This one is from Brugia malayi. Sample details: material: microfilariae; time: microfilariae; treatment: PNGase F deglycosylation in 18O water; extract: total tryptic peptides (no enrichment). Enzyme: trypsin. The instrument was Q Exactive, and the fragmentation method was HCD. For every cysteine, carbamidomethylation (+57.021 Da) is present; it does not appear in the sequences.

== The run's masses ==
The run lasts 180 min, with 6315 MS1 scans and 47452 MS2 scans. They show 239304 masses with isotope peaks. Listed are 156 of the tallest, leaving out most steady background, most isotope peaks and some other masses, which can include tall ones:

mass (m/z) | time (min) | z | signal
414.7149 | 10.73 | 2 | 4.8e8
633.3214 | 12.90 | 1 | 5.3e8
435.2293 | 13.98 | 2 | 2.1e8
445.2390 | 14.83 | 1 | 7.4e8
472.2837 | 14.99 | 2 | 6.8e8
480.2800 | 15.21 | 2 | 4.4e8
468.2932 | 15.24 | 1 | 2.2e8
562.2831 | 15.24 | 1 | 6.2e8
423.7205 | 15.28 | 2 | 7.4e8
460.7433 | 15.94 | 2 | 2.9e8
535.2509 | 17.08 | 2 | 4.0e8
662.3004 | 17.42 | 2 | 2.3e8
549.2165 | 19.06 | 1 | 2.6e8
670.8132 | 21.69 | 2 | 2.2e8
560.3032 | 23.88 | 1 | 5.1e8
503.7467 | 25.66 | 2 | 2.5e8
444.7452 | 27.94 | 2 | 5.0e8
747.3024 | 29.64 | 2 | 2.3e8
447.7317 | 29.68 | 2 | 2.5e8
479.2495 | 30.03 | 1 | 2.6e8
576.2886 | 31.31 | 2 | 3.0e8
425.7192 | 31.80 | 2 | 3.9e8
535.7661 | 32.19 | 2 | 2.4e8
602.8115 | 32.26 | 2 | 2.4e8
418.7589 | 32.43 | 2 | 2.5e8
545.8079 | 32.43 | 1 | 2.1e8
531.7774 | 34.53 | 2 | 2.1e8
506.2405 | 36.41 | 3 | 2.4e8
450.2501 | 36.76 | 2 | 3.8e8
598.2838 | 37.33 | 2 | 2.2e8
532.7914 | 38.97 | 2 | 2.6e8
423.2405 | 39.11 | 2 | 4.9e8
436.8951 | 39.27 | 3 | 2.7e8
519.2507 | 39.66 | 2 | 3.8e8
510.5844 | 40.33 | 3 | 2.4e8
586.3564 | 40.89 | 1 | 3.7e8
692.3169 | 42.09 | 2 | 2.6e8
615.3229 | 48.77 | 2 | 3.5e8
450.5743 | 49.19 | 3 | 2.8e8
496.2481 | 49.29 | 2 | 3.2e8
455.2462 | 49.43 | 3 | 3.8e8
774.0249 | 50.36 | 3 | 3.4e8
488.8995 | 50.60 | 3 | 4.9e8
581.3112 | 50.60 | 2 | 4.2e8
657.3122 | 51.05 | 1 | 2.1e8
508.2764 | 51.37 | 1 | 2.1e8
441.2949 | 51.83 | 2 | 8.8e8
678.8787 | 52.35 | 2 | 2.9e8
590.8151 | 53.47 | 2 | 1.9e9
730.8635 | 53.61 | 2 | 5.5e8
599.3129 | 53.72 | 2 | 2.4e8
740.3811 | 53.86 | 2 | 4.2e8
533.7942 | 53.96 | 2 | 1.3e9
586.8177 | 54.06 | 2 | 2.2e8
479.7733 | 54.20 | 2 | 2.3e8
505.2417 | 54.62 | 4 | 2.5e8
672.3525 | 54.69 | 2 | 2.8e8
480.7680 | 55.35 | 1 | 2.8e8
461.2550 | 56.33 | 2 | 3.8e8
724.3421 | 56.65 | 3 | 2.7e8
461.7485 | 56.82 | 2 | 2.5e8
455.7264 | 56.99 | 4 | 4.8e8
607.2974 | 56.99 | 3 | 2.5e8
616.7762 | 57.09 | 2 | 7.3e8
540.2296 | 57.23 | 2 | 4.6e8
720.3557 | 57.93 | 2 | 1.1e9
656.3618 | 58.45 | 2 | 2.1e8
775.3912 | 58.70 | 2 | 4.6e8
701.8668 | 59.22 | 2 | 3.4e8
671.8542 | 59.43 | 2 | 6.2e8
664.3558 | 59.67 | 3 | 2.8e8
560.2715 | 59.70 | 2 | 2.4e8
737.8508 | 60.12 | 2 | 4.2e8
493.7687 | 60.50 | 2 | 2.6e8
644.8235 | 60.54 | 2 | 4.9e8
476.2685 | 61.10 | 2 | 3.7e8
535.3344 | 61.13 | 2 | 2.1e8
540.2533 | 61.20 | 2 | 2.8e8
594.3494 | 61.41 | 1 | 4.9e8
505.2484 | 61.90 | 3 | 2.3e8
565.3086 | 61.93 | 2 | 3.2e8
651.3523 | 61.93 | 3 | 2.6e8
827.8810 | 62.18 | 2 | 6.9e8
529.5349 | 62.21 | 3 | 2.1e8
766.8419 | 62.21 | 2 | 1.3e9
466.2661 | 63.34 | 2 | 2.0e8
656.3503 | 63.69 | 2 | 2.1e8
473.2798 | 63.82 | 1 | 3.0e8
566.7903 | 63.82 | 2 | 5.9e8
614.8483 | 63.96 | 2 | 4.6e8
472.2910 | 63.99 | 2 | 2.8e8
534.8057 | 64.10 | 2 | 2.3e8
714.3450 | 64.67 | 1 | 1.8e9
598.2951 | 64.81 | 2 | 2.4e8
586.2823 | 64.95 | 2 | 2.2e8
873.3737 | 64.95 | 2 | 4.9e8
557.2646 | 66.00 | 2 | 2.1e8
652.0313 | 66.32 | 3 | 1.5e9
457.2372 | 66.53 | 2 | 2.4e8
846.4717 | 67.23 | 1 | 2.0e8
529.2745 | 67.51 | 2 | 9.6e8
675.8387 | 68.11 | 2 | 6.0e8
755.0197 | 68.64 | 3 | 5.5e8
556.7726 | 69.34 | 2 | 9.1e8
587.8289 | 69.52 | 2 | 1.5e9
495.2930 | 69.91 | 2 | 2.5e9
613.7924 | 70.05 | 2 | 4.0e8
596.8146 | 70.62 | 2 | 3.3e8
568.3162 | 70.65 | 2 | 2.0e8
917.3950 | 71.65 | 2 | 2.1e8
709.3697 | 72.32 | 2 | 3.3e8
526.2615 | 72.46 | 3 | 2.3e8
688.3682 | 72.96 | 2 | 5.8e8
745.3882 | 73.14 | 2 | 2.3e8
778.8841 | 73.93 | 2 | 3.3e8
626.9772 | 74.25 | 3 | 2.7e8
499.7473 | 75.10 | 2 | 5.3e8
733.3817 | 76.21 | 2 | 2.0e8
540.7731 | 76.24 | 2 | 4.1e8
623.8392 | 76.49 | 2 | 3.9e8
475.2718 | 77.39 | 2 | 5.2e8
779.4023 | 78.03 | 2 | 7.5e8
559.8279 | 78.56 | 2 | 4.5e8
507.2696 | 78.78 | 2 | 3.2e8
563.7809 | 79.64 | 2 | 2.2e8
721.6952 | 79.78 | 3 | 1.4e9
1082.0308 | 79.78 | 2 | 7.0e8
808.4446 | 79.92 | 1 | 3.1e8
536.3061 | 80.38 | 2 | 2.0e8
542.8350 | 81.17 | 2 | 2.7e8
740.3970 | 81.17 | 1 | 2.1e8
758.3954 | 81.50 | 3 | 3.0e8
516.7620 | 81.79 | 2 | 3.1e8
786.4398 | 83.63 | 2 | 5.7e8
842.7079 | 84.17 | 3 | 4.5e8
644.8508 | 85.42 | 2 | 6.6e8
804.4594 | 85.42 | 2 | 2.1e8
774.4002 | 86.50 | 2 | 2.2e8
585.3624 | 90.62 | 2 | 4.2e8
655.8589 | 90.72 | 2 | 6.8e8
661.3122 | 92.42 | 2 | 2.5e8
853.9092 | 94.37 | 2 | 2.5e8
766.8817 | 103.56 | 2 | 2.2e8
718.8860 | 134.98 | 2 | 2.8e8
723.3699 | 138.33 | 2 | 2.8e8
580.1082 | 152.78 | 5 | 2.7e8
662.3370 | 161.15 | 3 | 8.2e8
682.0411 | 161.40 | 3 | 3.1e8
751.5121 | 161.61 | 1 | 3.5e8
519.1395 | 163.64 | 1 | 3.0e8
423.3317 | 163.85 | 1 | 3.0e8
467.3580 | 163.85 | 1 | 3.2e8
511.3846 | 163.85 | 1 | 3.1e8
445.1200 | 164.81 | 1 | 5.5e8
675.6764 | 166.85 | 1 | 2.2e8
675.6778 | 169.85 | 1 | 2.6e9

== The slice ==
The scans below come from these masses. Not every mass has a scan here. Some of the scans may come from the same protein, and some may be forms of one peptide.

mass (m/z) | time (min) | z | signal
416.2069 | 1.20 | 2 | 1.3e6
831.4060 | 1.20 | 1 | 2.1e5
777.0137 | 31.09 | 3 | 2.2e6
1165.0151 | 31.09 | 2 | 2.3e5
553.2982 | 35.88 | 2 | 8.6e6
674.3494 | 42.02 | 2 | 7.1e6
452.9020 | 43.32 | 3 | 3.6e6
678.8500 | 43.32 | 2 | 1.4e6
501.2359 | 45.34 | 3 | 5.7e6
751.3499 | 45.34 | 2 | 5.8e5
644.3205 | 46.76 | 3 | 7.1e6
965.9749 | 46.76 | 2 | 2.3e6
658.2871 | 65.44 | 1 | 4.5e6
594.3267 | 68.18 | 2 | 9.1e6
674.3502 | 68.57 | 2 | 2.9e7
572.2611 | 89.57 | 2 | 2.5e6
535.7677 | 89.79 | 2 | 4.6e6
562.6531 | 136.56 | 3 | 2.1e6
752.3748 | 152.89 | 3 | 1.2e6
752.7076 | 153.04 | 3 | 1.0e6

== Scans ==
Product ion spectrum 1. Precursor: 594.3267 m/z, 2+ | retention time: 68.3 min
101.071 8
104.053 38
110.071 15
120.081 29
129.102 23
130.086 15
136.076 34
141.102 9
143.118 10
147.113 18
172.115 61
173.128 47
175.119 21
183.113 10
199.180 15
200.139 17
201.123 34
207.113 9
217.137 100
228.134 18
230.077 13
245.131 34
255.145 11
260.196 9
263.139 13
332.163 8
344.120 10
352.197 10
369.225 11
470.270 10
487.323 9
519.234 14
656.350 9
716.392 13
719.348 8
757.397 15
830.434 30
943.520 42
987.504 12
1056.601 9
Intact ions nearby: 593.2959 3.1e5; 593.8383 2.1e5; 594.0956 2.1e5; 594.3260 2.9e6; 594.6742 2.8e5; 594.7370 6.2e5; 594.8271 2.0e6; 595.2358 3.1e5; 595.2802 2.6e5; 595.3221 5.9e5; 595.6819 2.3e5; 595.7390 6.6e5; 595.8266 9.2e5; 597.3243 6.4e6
Labelled peaks: y1+ +K (147.113) | y2+ +L (260.196) | y4+ +NL (487.323) | y6+ +ND (716.392) | y7+ +N (830.434) | y8+ +L (943.520) | y9+ +L (1056.601) | b2+ +ML (245.131) | y1-H2O+ (129.102) | y1-NH3+ (130.086) | a2+ (217.137) | internal NND (344.120) | imm M (104.053)
Best hit: MLLNNDNLLK
Reliability: confident, 99%
Not ruled out: none found
Protein: F-actin-capping protein subunit alpha (Bma-cap-1, A0A4E9ESR8)

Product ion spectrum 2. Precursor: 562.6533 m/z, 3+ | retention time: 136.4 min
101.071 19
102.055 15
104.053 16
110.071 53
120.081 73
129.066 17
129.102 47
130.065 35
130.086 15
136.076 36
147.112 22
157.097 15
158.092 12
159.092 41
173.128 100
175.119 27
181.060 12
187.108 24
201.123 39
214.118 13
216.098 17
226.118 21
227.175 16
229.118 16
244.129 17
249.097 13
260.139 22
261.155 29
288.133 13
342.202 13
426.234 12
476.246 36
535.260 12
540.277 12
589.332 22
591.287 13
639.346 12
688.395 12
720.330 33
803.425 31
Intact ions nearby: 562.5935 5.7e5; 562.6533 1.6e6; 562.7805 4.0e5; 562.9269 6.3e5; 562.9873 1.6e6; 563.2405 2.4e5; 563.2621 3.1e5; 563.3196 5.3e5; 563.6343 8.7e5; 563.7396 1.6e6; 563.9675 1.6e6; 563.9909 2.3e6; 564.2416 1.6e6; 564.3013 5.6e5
Labelled peaks: y1+ +K (147.112) | y2+ +N (261.155) | y4+ +SQ (476.246) | y5+ +L (589.332) | y6+ +V (688.395) | y7+ +D (803.425) | b2+ +SL (201.123) | y1-H2O+ (129.102) | y1-NH3+ (130.086) | y2-NH3+ (244.129) | b5-H2O+ (426.234) | b7-H2O+ (540.277) | b8-H2O+ (639.346) | a2+ (173.128) | internal GVG (214.118) | internal LID (342.202) | imm Q (101.071)
Best hit: SLSGVGGVLIDVLSQNK
Reliability: fairly confident, 90%
Not ruled out: none found
Protein: KH domain containing protein (Bma-nova-1, A0A4E9FP06)

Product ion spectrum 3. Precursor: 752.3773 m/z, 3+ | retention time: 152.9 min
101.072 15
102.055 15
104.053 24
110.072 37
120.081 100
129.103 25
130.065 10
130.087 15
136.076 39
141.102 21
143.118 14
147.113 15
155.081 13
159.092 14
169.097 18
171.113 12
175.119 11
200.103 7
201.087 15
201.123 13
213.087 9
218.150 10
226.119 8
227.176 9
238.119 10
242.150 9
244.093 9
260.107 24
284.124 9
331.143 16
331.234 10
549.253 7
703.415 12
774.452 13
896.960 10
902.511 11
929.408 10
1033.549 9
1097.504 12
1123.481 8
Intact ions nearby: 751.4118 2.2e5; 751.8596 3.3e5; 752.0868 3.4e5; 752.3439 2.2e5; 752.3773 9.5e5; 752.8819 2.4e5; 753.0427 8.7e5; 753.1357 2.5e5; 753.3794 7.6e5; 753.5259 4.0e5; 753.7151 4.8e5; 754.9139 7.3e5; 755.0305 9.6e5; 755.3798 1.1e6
Labelled peaks: y1+ +K (147.113) | y2+ +A (218.150) | y3+ +L (331.234) | y6+ +MQI (703.415) | y7+ +A (774.452) | y8+ +Q (902.511) | y9+ +M (1033.549) | b11+ (1123.481) | y1-H2O+ (129.103) | y1-NH3+ (130.087) | y2-NH3+ (201.123) | internal MQA (331.143) | imm Q (101.072) | imm E (102.055) | imm M (104.053) | imm F (120.081)
Best hit: TSGFNETSVAEVMQAMQILAK
Reliability: fairly confident, 90%
Not ruled out: none found
Protein: KH domain containing protein (Bma-nova-1, A0A4E9FP06)

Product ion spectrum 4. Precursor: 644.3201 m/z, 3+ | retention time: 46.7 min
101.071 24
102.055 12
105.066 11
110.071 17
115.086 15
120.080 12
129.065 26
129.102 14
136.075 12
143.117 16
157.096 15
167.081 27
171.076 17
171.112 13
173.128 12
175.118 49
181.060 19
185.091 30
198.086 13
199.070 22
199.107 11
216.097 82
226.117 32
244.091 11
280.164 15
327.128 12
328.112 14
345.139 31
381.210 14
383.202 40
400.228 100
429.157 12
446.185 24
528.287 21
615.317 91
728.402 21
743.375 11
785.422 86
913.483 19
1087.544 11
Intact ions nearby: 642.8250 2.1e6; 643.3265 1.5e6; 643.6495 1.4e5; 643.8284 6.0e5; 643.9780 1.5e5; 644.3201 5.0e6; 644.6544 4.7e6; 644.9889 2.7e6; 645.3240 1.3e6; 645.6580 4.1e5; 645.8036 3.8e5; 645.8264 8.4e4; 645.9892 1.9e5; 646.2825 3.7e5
Labelled peaks: y1+ +R (175.118) | y3+ +PQ (400.228) | y4+ +Q (528.287) | y5+ +S (615.317) | y6+ +L (728.402) | y7+ +G (785.422) | y8+ +Q (913.483) | y10+ +SS (1087.544) | y14++ (743.375) | b2+ +TN (216.097) | b3+ +E (345.139) | b4+ +T (446.185) | y3-NH3+ (383.202) | b2-H2O+ (198.086) | b2-NH3+ (199.070) | b3-H2O+ (327.128) | b3-NH3+ (328.112) | b4-NH3+ (429.157) | internal GL-CO (143.117) | internal PS-CO (157.096) | internal PS-H2O (167.081) | internal GL (171.112) | internal PS (185.091) | internal TP (199.107) | internal QP (226.117) | internal NE (244.091) | imm Q (101.071) | imm E (102.055)
Best hit: TNETPSLTSSQGLSQPQR
Reliability: confident, 99%
Not ruled out: none found
Protein: KH domain containing protein (Bma-nova-1, A0A4E9FP06)

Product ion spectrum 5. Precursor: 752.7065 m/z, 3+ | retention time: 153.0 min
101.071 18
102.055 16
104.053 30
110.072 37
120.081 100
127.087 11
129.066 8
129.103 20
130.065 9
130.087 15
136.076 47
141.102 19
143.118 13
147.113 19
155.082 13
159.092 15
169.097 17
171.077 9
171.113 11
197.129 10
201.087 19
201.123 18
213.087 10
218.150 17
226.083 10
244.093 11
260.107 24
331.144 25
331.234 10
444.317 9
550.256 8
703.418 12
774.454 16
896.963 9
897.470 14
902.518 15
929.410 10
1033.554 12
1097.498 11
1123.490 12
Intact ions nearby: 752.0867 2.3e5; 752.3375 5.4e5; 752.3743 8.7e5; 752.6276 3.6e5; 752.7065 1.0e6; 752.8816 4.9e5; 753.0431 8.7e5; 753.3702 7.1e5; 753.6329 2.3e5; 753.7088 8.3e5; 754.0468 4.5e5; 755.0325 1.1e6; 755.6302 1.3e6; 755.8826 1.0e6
Labelled peaks: y1+ +K (147.113) | y2+ +A (218.150) | y3+ +L (331.234) | y4+ +I (444.317) | y6+ +MQ (703.418) | y7+ +A (774.454) | y8+ +Q (902.518) | y9+ +M (1033.554) | b11+ (1123.490) | y1-H2O+ (129.103) | y1-NH3+ (130.087) | y2-NH3+ (201.123) | b2-H2O+ (171.077) | internal VA-CO (143.118) | internal VA (171.113) | internal AE (201.087) | internal NE-H2O (226.083) | internal NE (244.093) | internal MQ (260.107) | internal MQA (331.144) | imm Q (101.071) | imm E (102.055) | imm M (104.053) | imm F (120.081)
Best hit: TSGFNETSVAEVMQAMQILAK picked at isotope +1
Reliability: fairly confident, 90%
Not ruled out: none found
Protein: KH domain containing protein (Bma-nova-1, A0A4E9FP06)

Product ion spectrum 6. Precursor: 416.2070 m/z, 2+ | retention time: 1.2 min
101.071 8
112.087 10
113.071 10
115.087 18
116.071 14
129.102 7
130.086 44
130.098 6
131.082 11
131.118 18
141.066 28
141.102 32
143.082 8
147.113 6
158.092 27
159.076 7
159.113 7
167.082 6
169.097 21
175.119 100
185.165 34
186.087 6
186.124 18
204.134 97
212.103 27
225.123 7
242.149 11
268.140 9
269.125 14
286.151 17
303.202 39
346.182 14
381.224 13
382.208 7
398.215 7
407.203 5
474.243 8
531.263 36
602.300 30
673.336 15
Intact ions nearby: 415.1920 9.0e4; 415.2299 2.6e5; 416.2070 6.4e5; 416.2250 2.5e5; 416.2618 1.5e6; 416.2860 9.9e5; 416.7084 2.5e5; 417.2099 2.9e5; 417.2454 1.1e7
Labelled peaks: y1+ +R (175.119) | y3+ +GN (346.182) | y4+ +Q (474.243) | y5+ +G (531.263) | y6+ +A (602.300) | y7+ +A (673.336) | b2+ +GT (159.076) | y1-NH3+ (158.092) | b2-H2O+ (141.066) | b3-H2O+ (212.103) | a2+ (131.082) | precursor-H2O++ (407.203) | imm Q (101.071) | imm R-NH3 (112.087)
Best hit: GTAAGQGNR
Reliability: confident, 99%
Not ruled out: none found
Protein: KH domain containing protein (Bma-nova-1, A0A4E9FP06)

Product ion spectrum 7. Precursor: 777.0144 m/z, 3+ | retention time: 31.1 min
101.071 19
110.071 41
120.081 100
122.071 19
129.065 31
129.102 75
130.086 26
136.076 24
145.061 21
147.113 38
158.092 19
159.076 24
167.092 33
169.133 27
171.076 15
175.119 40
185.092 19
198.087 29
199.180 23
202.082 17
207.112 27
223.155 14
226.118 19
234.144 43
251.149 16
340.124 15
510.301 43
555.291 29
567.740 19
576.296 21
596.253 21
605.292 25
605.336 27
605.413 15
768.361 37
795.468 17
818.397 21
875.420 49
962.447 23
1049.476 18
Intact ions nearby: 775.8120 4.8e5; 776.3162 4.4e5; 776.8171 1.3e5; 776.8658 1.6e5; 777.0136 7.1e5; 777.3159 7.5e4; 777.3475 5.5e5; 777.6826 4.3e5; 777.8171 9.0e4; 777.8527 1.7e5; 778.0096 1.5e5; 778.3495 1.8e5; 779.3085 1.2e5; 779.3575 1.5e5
Labelled peaks: y1+ +K (147.113) | y2+ +S (234.144) | y5+ +NDL (576.296) | y8+ +GGQ (818.397) | y9+ +G (875.420) | y10+ +S (962.447) | y11+ +S (1049.476) | y1-H2O+ (129.102) | y1-NH3+ (130.086) | a2+ (207.112) | internal SGG (202.082) | imm Q (101.071) | imm F (120.081)
Best hit: FSGGSGGSGAAGGTTGASSGGGQNDLSK
Reliability: fairly confident, 90%
Not ruled out: none found
Protein: KH domain containing protein (Bma-nova-1, A0A4E9FP06)

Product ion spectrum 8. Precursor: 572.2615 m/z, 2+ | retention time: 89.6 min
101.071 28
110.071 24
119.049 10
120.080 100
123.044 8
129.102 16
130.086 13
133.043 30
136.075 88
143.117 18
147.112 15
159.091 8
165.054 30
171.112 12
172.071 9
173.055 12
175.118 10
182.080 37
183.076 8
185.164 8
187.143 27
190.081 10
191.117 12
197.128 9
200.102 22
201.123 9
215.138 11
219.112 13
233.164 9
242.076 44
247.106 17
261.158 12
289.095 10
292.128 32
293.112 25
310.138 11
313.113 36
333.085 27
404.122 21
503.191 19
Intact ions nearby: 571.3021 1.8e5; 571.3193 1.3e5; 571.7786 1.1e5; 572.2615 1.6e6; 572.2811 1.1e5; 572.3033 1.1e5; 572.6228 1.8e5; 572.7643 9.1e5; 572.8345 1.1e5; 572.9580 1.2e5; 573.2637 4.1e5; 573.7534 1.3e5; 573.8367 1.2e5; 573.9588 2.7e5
Labelled peaks: y1+ +Y (182.080) | y2+ +Q (310.138) | b2+ +DG (173.055) | b3+ +C (333.085) | b4+ +A (404.122) | b5+ +V (503.191) | y2-H2O+ (292.128) | y2-NH3+ (293.112) | internal GCA (289.095) | imm Q (101.071) | imm F (120.080) | imm C(cam) (133.043) | imm Y (136.075)
Best hit: DGCAVIFAQY
Reliability: confident, 99%
Not ruled out: none found
Protein: F-actin-capping protein subunit alpha (Bma-cap-1, A0A4E9ESR8)

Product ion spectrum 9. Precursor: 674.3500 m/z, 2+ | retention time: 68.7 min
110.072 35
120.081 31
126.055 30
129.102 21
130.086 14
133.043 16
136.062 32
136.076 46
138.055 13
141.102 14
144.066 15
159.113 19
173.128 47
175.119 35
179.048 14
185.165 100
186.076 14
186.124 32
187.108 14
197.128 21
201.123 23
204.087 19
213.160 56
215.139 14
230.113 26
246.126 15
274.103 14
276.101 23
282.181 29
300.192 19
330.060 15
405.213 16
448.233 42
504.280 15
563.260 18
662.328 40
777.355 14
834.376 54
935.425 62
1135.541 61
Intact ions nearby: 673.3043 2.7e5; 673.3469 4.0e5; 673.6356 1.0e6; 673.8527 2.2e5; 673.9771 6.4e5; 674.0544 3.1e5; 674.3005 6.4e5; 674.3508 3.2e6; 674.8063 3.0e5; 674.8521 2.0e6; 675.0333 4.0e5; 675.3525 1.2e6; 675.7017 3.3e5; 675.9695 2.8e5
Labelled peaks: y1+ +R (175.119) | y3+ +CI (448.233) | y4+ +D (563.260) | y5+ +V (662.328) | y6+ +D (777.355) | y7+ +G (834.376) | y8+ +T (935.425) | y10+ +SL (1135.541) | b2+ +LV (213.160) | b3+ +S (300.192) | b3-H2O+ (282.181) | a2+ (185.165) | internal VS-CO (159.113) | internal SL-CO (173.128) | internal VS (187.108) | internal LT-H2O (197.128) | internal SL (201.123) | internal LT (215.139) | internal TGD (274.103) | imm C(cam) (133.043)
Best hit: LVSLTGDVDCIR
Reliability: confident, 99%
Not ruled out: none found
Protein: KH domain containing protein (Bma-nova-1, A0A4E9FP06)

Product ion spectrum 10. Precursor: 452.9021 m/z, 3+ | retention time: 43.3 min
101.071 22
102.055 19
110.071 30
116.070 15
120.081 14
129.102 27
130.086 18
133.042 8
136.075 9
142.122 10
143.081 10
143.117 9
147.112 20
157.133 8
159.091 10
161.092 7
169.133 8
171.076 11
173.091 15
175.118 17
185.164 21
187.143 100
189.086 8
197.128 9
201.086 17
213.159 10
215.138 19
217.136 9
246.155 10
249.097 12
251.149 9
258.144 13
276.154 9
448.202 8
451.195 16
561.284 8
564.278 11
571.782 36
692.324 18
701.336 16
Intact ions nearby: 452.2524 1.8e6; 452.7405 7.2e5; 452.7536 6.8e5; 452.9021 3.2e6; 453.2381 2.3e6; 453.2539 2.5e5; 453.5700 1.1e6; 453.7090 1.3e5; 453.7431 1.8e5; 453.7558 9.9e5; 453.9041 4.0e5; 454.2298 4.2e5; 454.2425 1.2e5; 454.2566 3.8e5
Labelled peaks: y1+ +K (147.112) | y4+ +SGC (451.195) | y5+ +L (564.278) | y6+ +H (701.336) | y10++ (571.782) | b2+ +TL (215.138) | y1-H2O+ (129.102) | y1-NH3+ (130.086) | b2-H2O+ (197.128) | a2+ (187.143) | internal AE-CO (173.091) | internal AE (201.086) | internal HL (251.149) | internal LSG (258.144) | imm Q (101.071) | imm E (102.055) | imm H (110.071) | imm C(cam) (133.042)
Best hit: TLAEIQHLSGCK
Reliability: fairly confident, 90%
Not ruled out: none found
Protein: KH domain containing protein (Bma-nova-1, A0A4E9FP06)

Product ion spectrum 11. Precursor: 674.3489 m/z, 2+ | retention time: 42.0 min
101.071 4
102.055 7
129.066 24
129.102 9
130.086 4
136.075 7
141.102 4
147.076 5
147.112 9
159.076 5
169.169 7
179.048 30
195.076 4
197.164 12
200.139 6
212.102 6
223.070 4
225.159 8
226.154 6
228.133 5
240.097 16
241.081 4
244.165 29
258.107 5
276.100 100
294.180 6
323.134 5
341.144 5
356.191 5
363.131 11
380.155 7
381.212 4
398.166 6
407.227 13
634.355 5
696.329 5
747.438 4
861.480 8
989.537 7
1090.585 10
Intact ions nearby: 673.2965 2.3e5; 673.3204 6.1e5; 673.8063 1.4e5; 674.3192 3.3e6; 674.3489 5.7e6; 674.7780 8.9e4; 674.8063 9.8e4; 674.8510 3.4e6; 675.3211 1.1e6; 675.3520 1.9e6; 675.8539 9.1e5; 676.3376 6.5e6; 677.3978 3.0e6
Labelled peaks: y1+ +K (147.112) | y2+ +P (244.165) | y3+ +Y (407.227) | y5+ +QV (634.355) | y6+ +I (747.438) | y7+ +N (861.480) | y9+ +GA (989.537) | y10+ +T (1090.585) | b2+ +EQ (258.107) | y1-H2O+ (129.102) | y1-NH3+ (130.086) | y2-H2O+ (226.154) | b2-H2O+ (240.097) | b2-NH3+ (241.081) | b3-H2O+ (341.144) | b4-H2O+ (398.166) | b7-H2O+ (696.329) | a1+ (102.055) | internal NIQ (356.191) | imm Q (101.071) | imm Y (136.075)
Best hit: EQTGANIQVYPK
Reliability: confident, 99%
Not ruled out: none found
Protein: KH domain containing protein (Bma-nova-1, A0A4E9FP06)

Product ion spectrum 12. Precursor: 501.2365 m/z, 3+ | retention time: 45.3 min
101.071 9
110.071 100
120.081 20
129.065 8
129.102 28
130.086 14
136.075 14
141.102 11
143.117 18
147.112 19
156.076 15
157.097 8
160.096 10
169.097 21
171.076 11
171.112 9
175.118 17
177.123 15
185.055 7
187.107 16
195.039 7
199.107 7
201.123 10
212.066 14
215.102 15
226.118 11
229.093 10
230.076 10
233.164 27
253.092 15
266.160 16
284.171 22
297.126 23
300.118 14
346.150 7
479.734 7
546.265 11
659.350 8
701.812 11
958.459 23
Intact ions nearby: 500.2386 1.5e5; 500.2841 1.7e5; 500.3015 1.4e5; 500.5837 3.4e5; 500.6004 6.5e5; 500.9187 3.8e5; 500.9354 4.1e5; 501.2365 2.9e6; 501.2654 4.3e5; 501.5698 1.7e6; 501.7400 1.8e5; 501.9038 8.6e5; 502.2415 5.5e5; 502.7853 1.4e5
Labelled peaks: y1+ +K (147.112) | y2+ +H (284.171) | y4+ +FD (546.265) | y5+ +I (659.350) | y8+ +PSD (958.459) | y8++ (479.734) | y12++ (701.812) | b2+ +VD (215.102) | y1-H2O+ (129.102) | y1-NH3+ (130.086) | y2-H2O+ (266.160) | a2+ (187.107) | internal TP-CO (171.112) | internal TP (199.107) | internal NN (229.093) | internal DN (230.076) | internal DH (253.092) | internal PSD (300.118) | imm H (110.071) | imm F (120.081)
Best hit: VDNNTPSDIFDHK
Reliability: confident, 99%
Not ruled out: none found
Protein: KH domain containing protein (Bma-nova-1, A0A4E9FP06)

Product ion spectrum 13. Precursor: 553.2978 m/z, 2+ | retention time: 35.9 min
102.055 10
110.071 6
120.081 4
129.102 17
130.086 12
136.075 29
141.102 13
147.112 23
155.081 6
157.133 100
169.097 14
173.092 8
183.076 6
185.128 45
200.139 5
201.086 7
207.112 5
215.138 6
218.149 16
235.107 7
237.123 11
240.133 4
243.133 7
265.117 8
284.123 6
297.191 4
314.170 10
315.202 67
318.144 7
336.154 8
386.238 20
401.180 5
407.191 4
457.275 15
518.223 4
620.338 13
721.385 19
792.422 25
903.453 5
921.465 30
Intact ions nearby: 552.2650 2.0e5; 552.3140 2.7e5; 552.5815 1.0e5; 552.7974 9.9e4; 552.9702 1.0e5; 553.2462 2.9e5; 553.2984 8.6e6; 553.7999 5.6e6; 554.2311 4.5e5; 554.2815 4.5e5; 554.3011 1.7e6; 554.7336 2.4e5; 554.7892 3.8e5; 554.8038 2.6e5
Labelled peaks: y1+ +K (147.112) | y2+ +A (218.149) | y3+ +P (315.202) | y4+ +A (386.238) | y5+ +A (457.275) | y6+ +Y (620.338) | y7+ +T (721.385) | y8+ +A (792.422) | y9+ +E (921.465) | b2+ +AL (185.128) | b3+ +E (314.170) | y1-H2O+ (129.102) | y1-NH3+ (130.086) | y2-H2O+ (200.139) | y3-H2O+ (297.191) | y9-H2O+ (903.453) | a2+ (157.133) | internal AP-CO (141.102) | internal AT-H2O (155.081) | internal AP (169.097) | internal AT (173.092) | internal EA-H2O (183.076) | internal EA (201.086) | internal YA-CO (207.112) | internal LE-CO (215.138) | internal YA (235.107) | internal TY-CO (237.123) | internal AAP (240.133) | internal LE (243.133) | internal TY (265.117) | internal ATY-H2O (318.144) | internal ATY (336.154) | internal ATYA (407.191) | imm E (102.055) | imm Y (136.075)
Best hit: ALEATYAAPAK
Reliability: confident, 99%
Not ruled out: none found
Protein: KH domain containing protein (Bma-nova-1, A0A4E9FP06)

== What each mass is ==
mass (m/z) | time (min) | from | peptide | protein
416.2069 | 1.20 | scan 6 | GTAAGQGNR | Bma-nova-1
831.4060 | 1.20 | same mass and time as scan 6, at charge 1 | GTAAGQGNR | Bma-nova-1
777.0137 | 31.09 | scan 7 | FSGGSGGSGAAGGTTGASSGGGQNDLSK | Bma-nova-1
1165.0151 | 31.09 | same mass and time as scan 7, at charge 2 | FSGGSGGSGAAGGTTGASSGGGQNDLSK | Bma-nova-1
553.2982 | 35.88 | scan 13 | ALEATYAAPAK | Bma-nova-1
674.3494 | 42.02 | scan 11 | EQTGANIQVYPK | Bma-nova-1
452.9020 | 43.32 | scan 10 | TLAEIQHLSGCK | Bma-nova-1
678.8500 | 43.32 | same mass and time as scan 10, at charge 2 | TLAEIQHLSGCK | Bma-nova-1
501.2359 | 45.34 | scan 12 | VDNNTPSDIFDHK | Bma-nova-1
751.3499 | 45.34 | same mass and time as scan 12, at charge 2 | VDNNTPSDIFDHK | Bma-nova-1
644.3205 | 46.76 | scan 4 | TNETPSLTSSQGLSQPQR | Bma-nova-1
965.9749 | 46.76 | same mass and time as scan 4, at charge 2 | TNETPSLTSSQGLSQPQR | Bma-nova-1
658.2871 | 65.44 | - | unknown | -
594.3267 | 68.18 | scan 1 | MLLNNDNLLK | Bma-cap-1
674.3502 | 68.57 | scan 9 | LVSLTGDVDCIR | Bma-nova-1
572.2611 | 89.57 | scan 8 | DGCAVIFAQY | Bma-cap-1
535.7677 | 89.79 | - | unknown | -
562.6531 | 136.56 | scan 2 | SLSGVGGVLIDVLSQNK | Bma-nova-1
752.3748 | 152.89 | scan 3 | TSGFNETSVAEVMQAMQILAK | Bma-nova-1
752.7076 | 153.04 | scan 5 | TSGFNETSVAEVMQAMQILAK picked at isotope +1 | Bma-nova-1

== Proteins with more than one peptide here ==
- Scans 1 and 8: 2 peptides of F-actin-capping protein subunit alpha (Bma-cap-1, A0A4E9ESR8). These scans cover residues 37-56 of its 291 residues.
- Scans 2, 3, 4, 5, 6, 7, 9, 10, 11, 12 and 13: 10 peptides of KH domain containing protein (Bma-nova-1, A0A4E9FP06). These scans cover residues 130-142, 175-186, 303-313, 350-370, 390-407, 427-471, 516-527 and 534-554 of its 584 residues.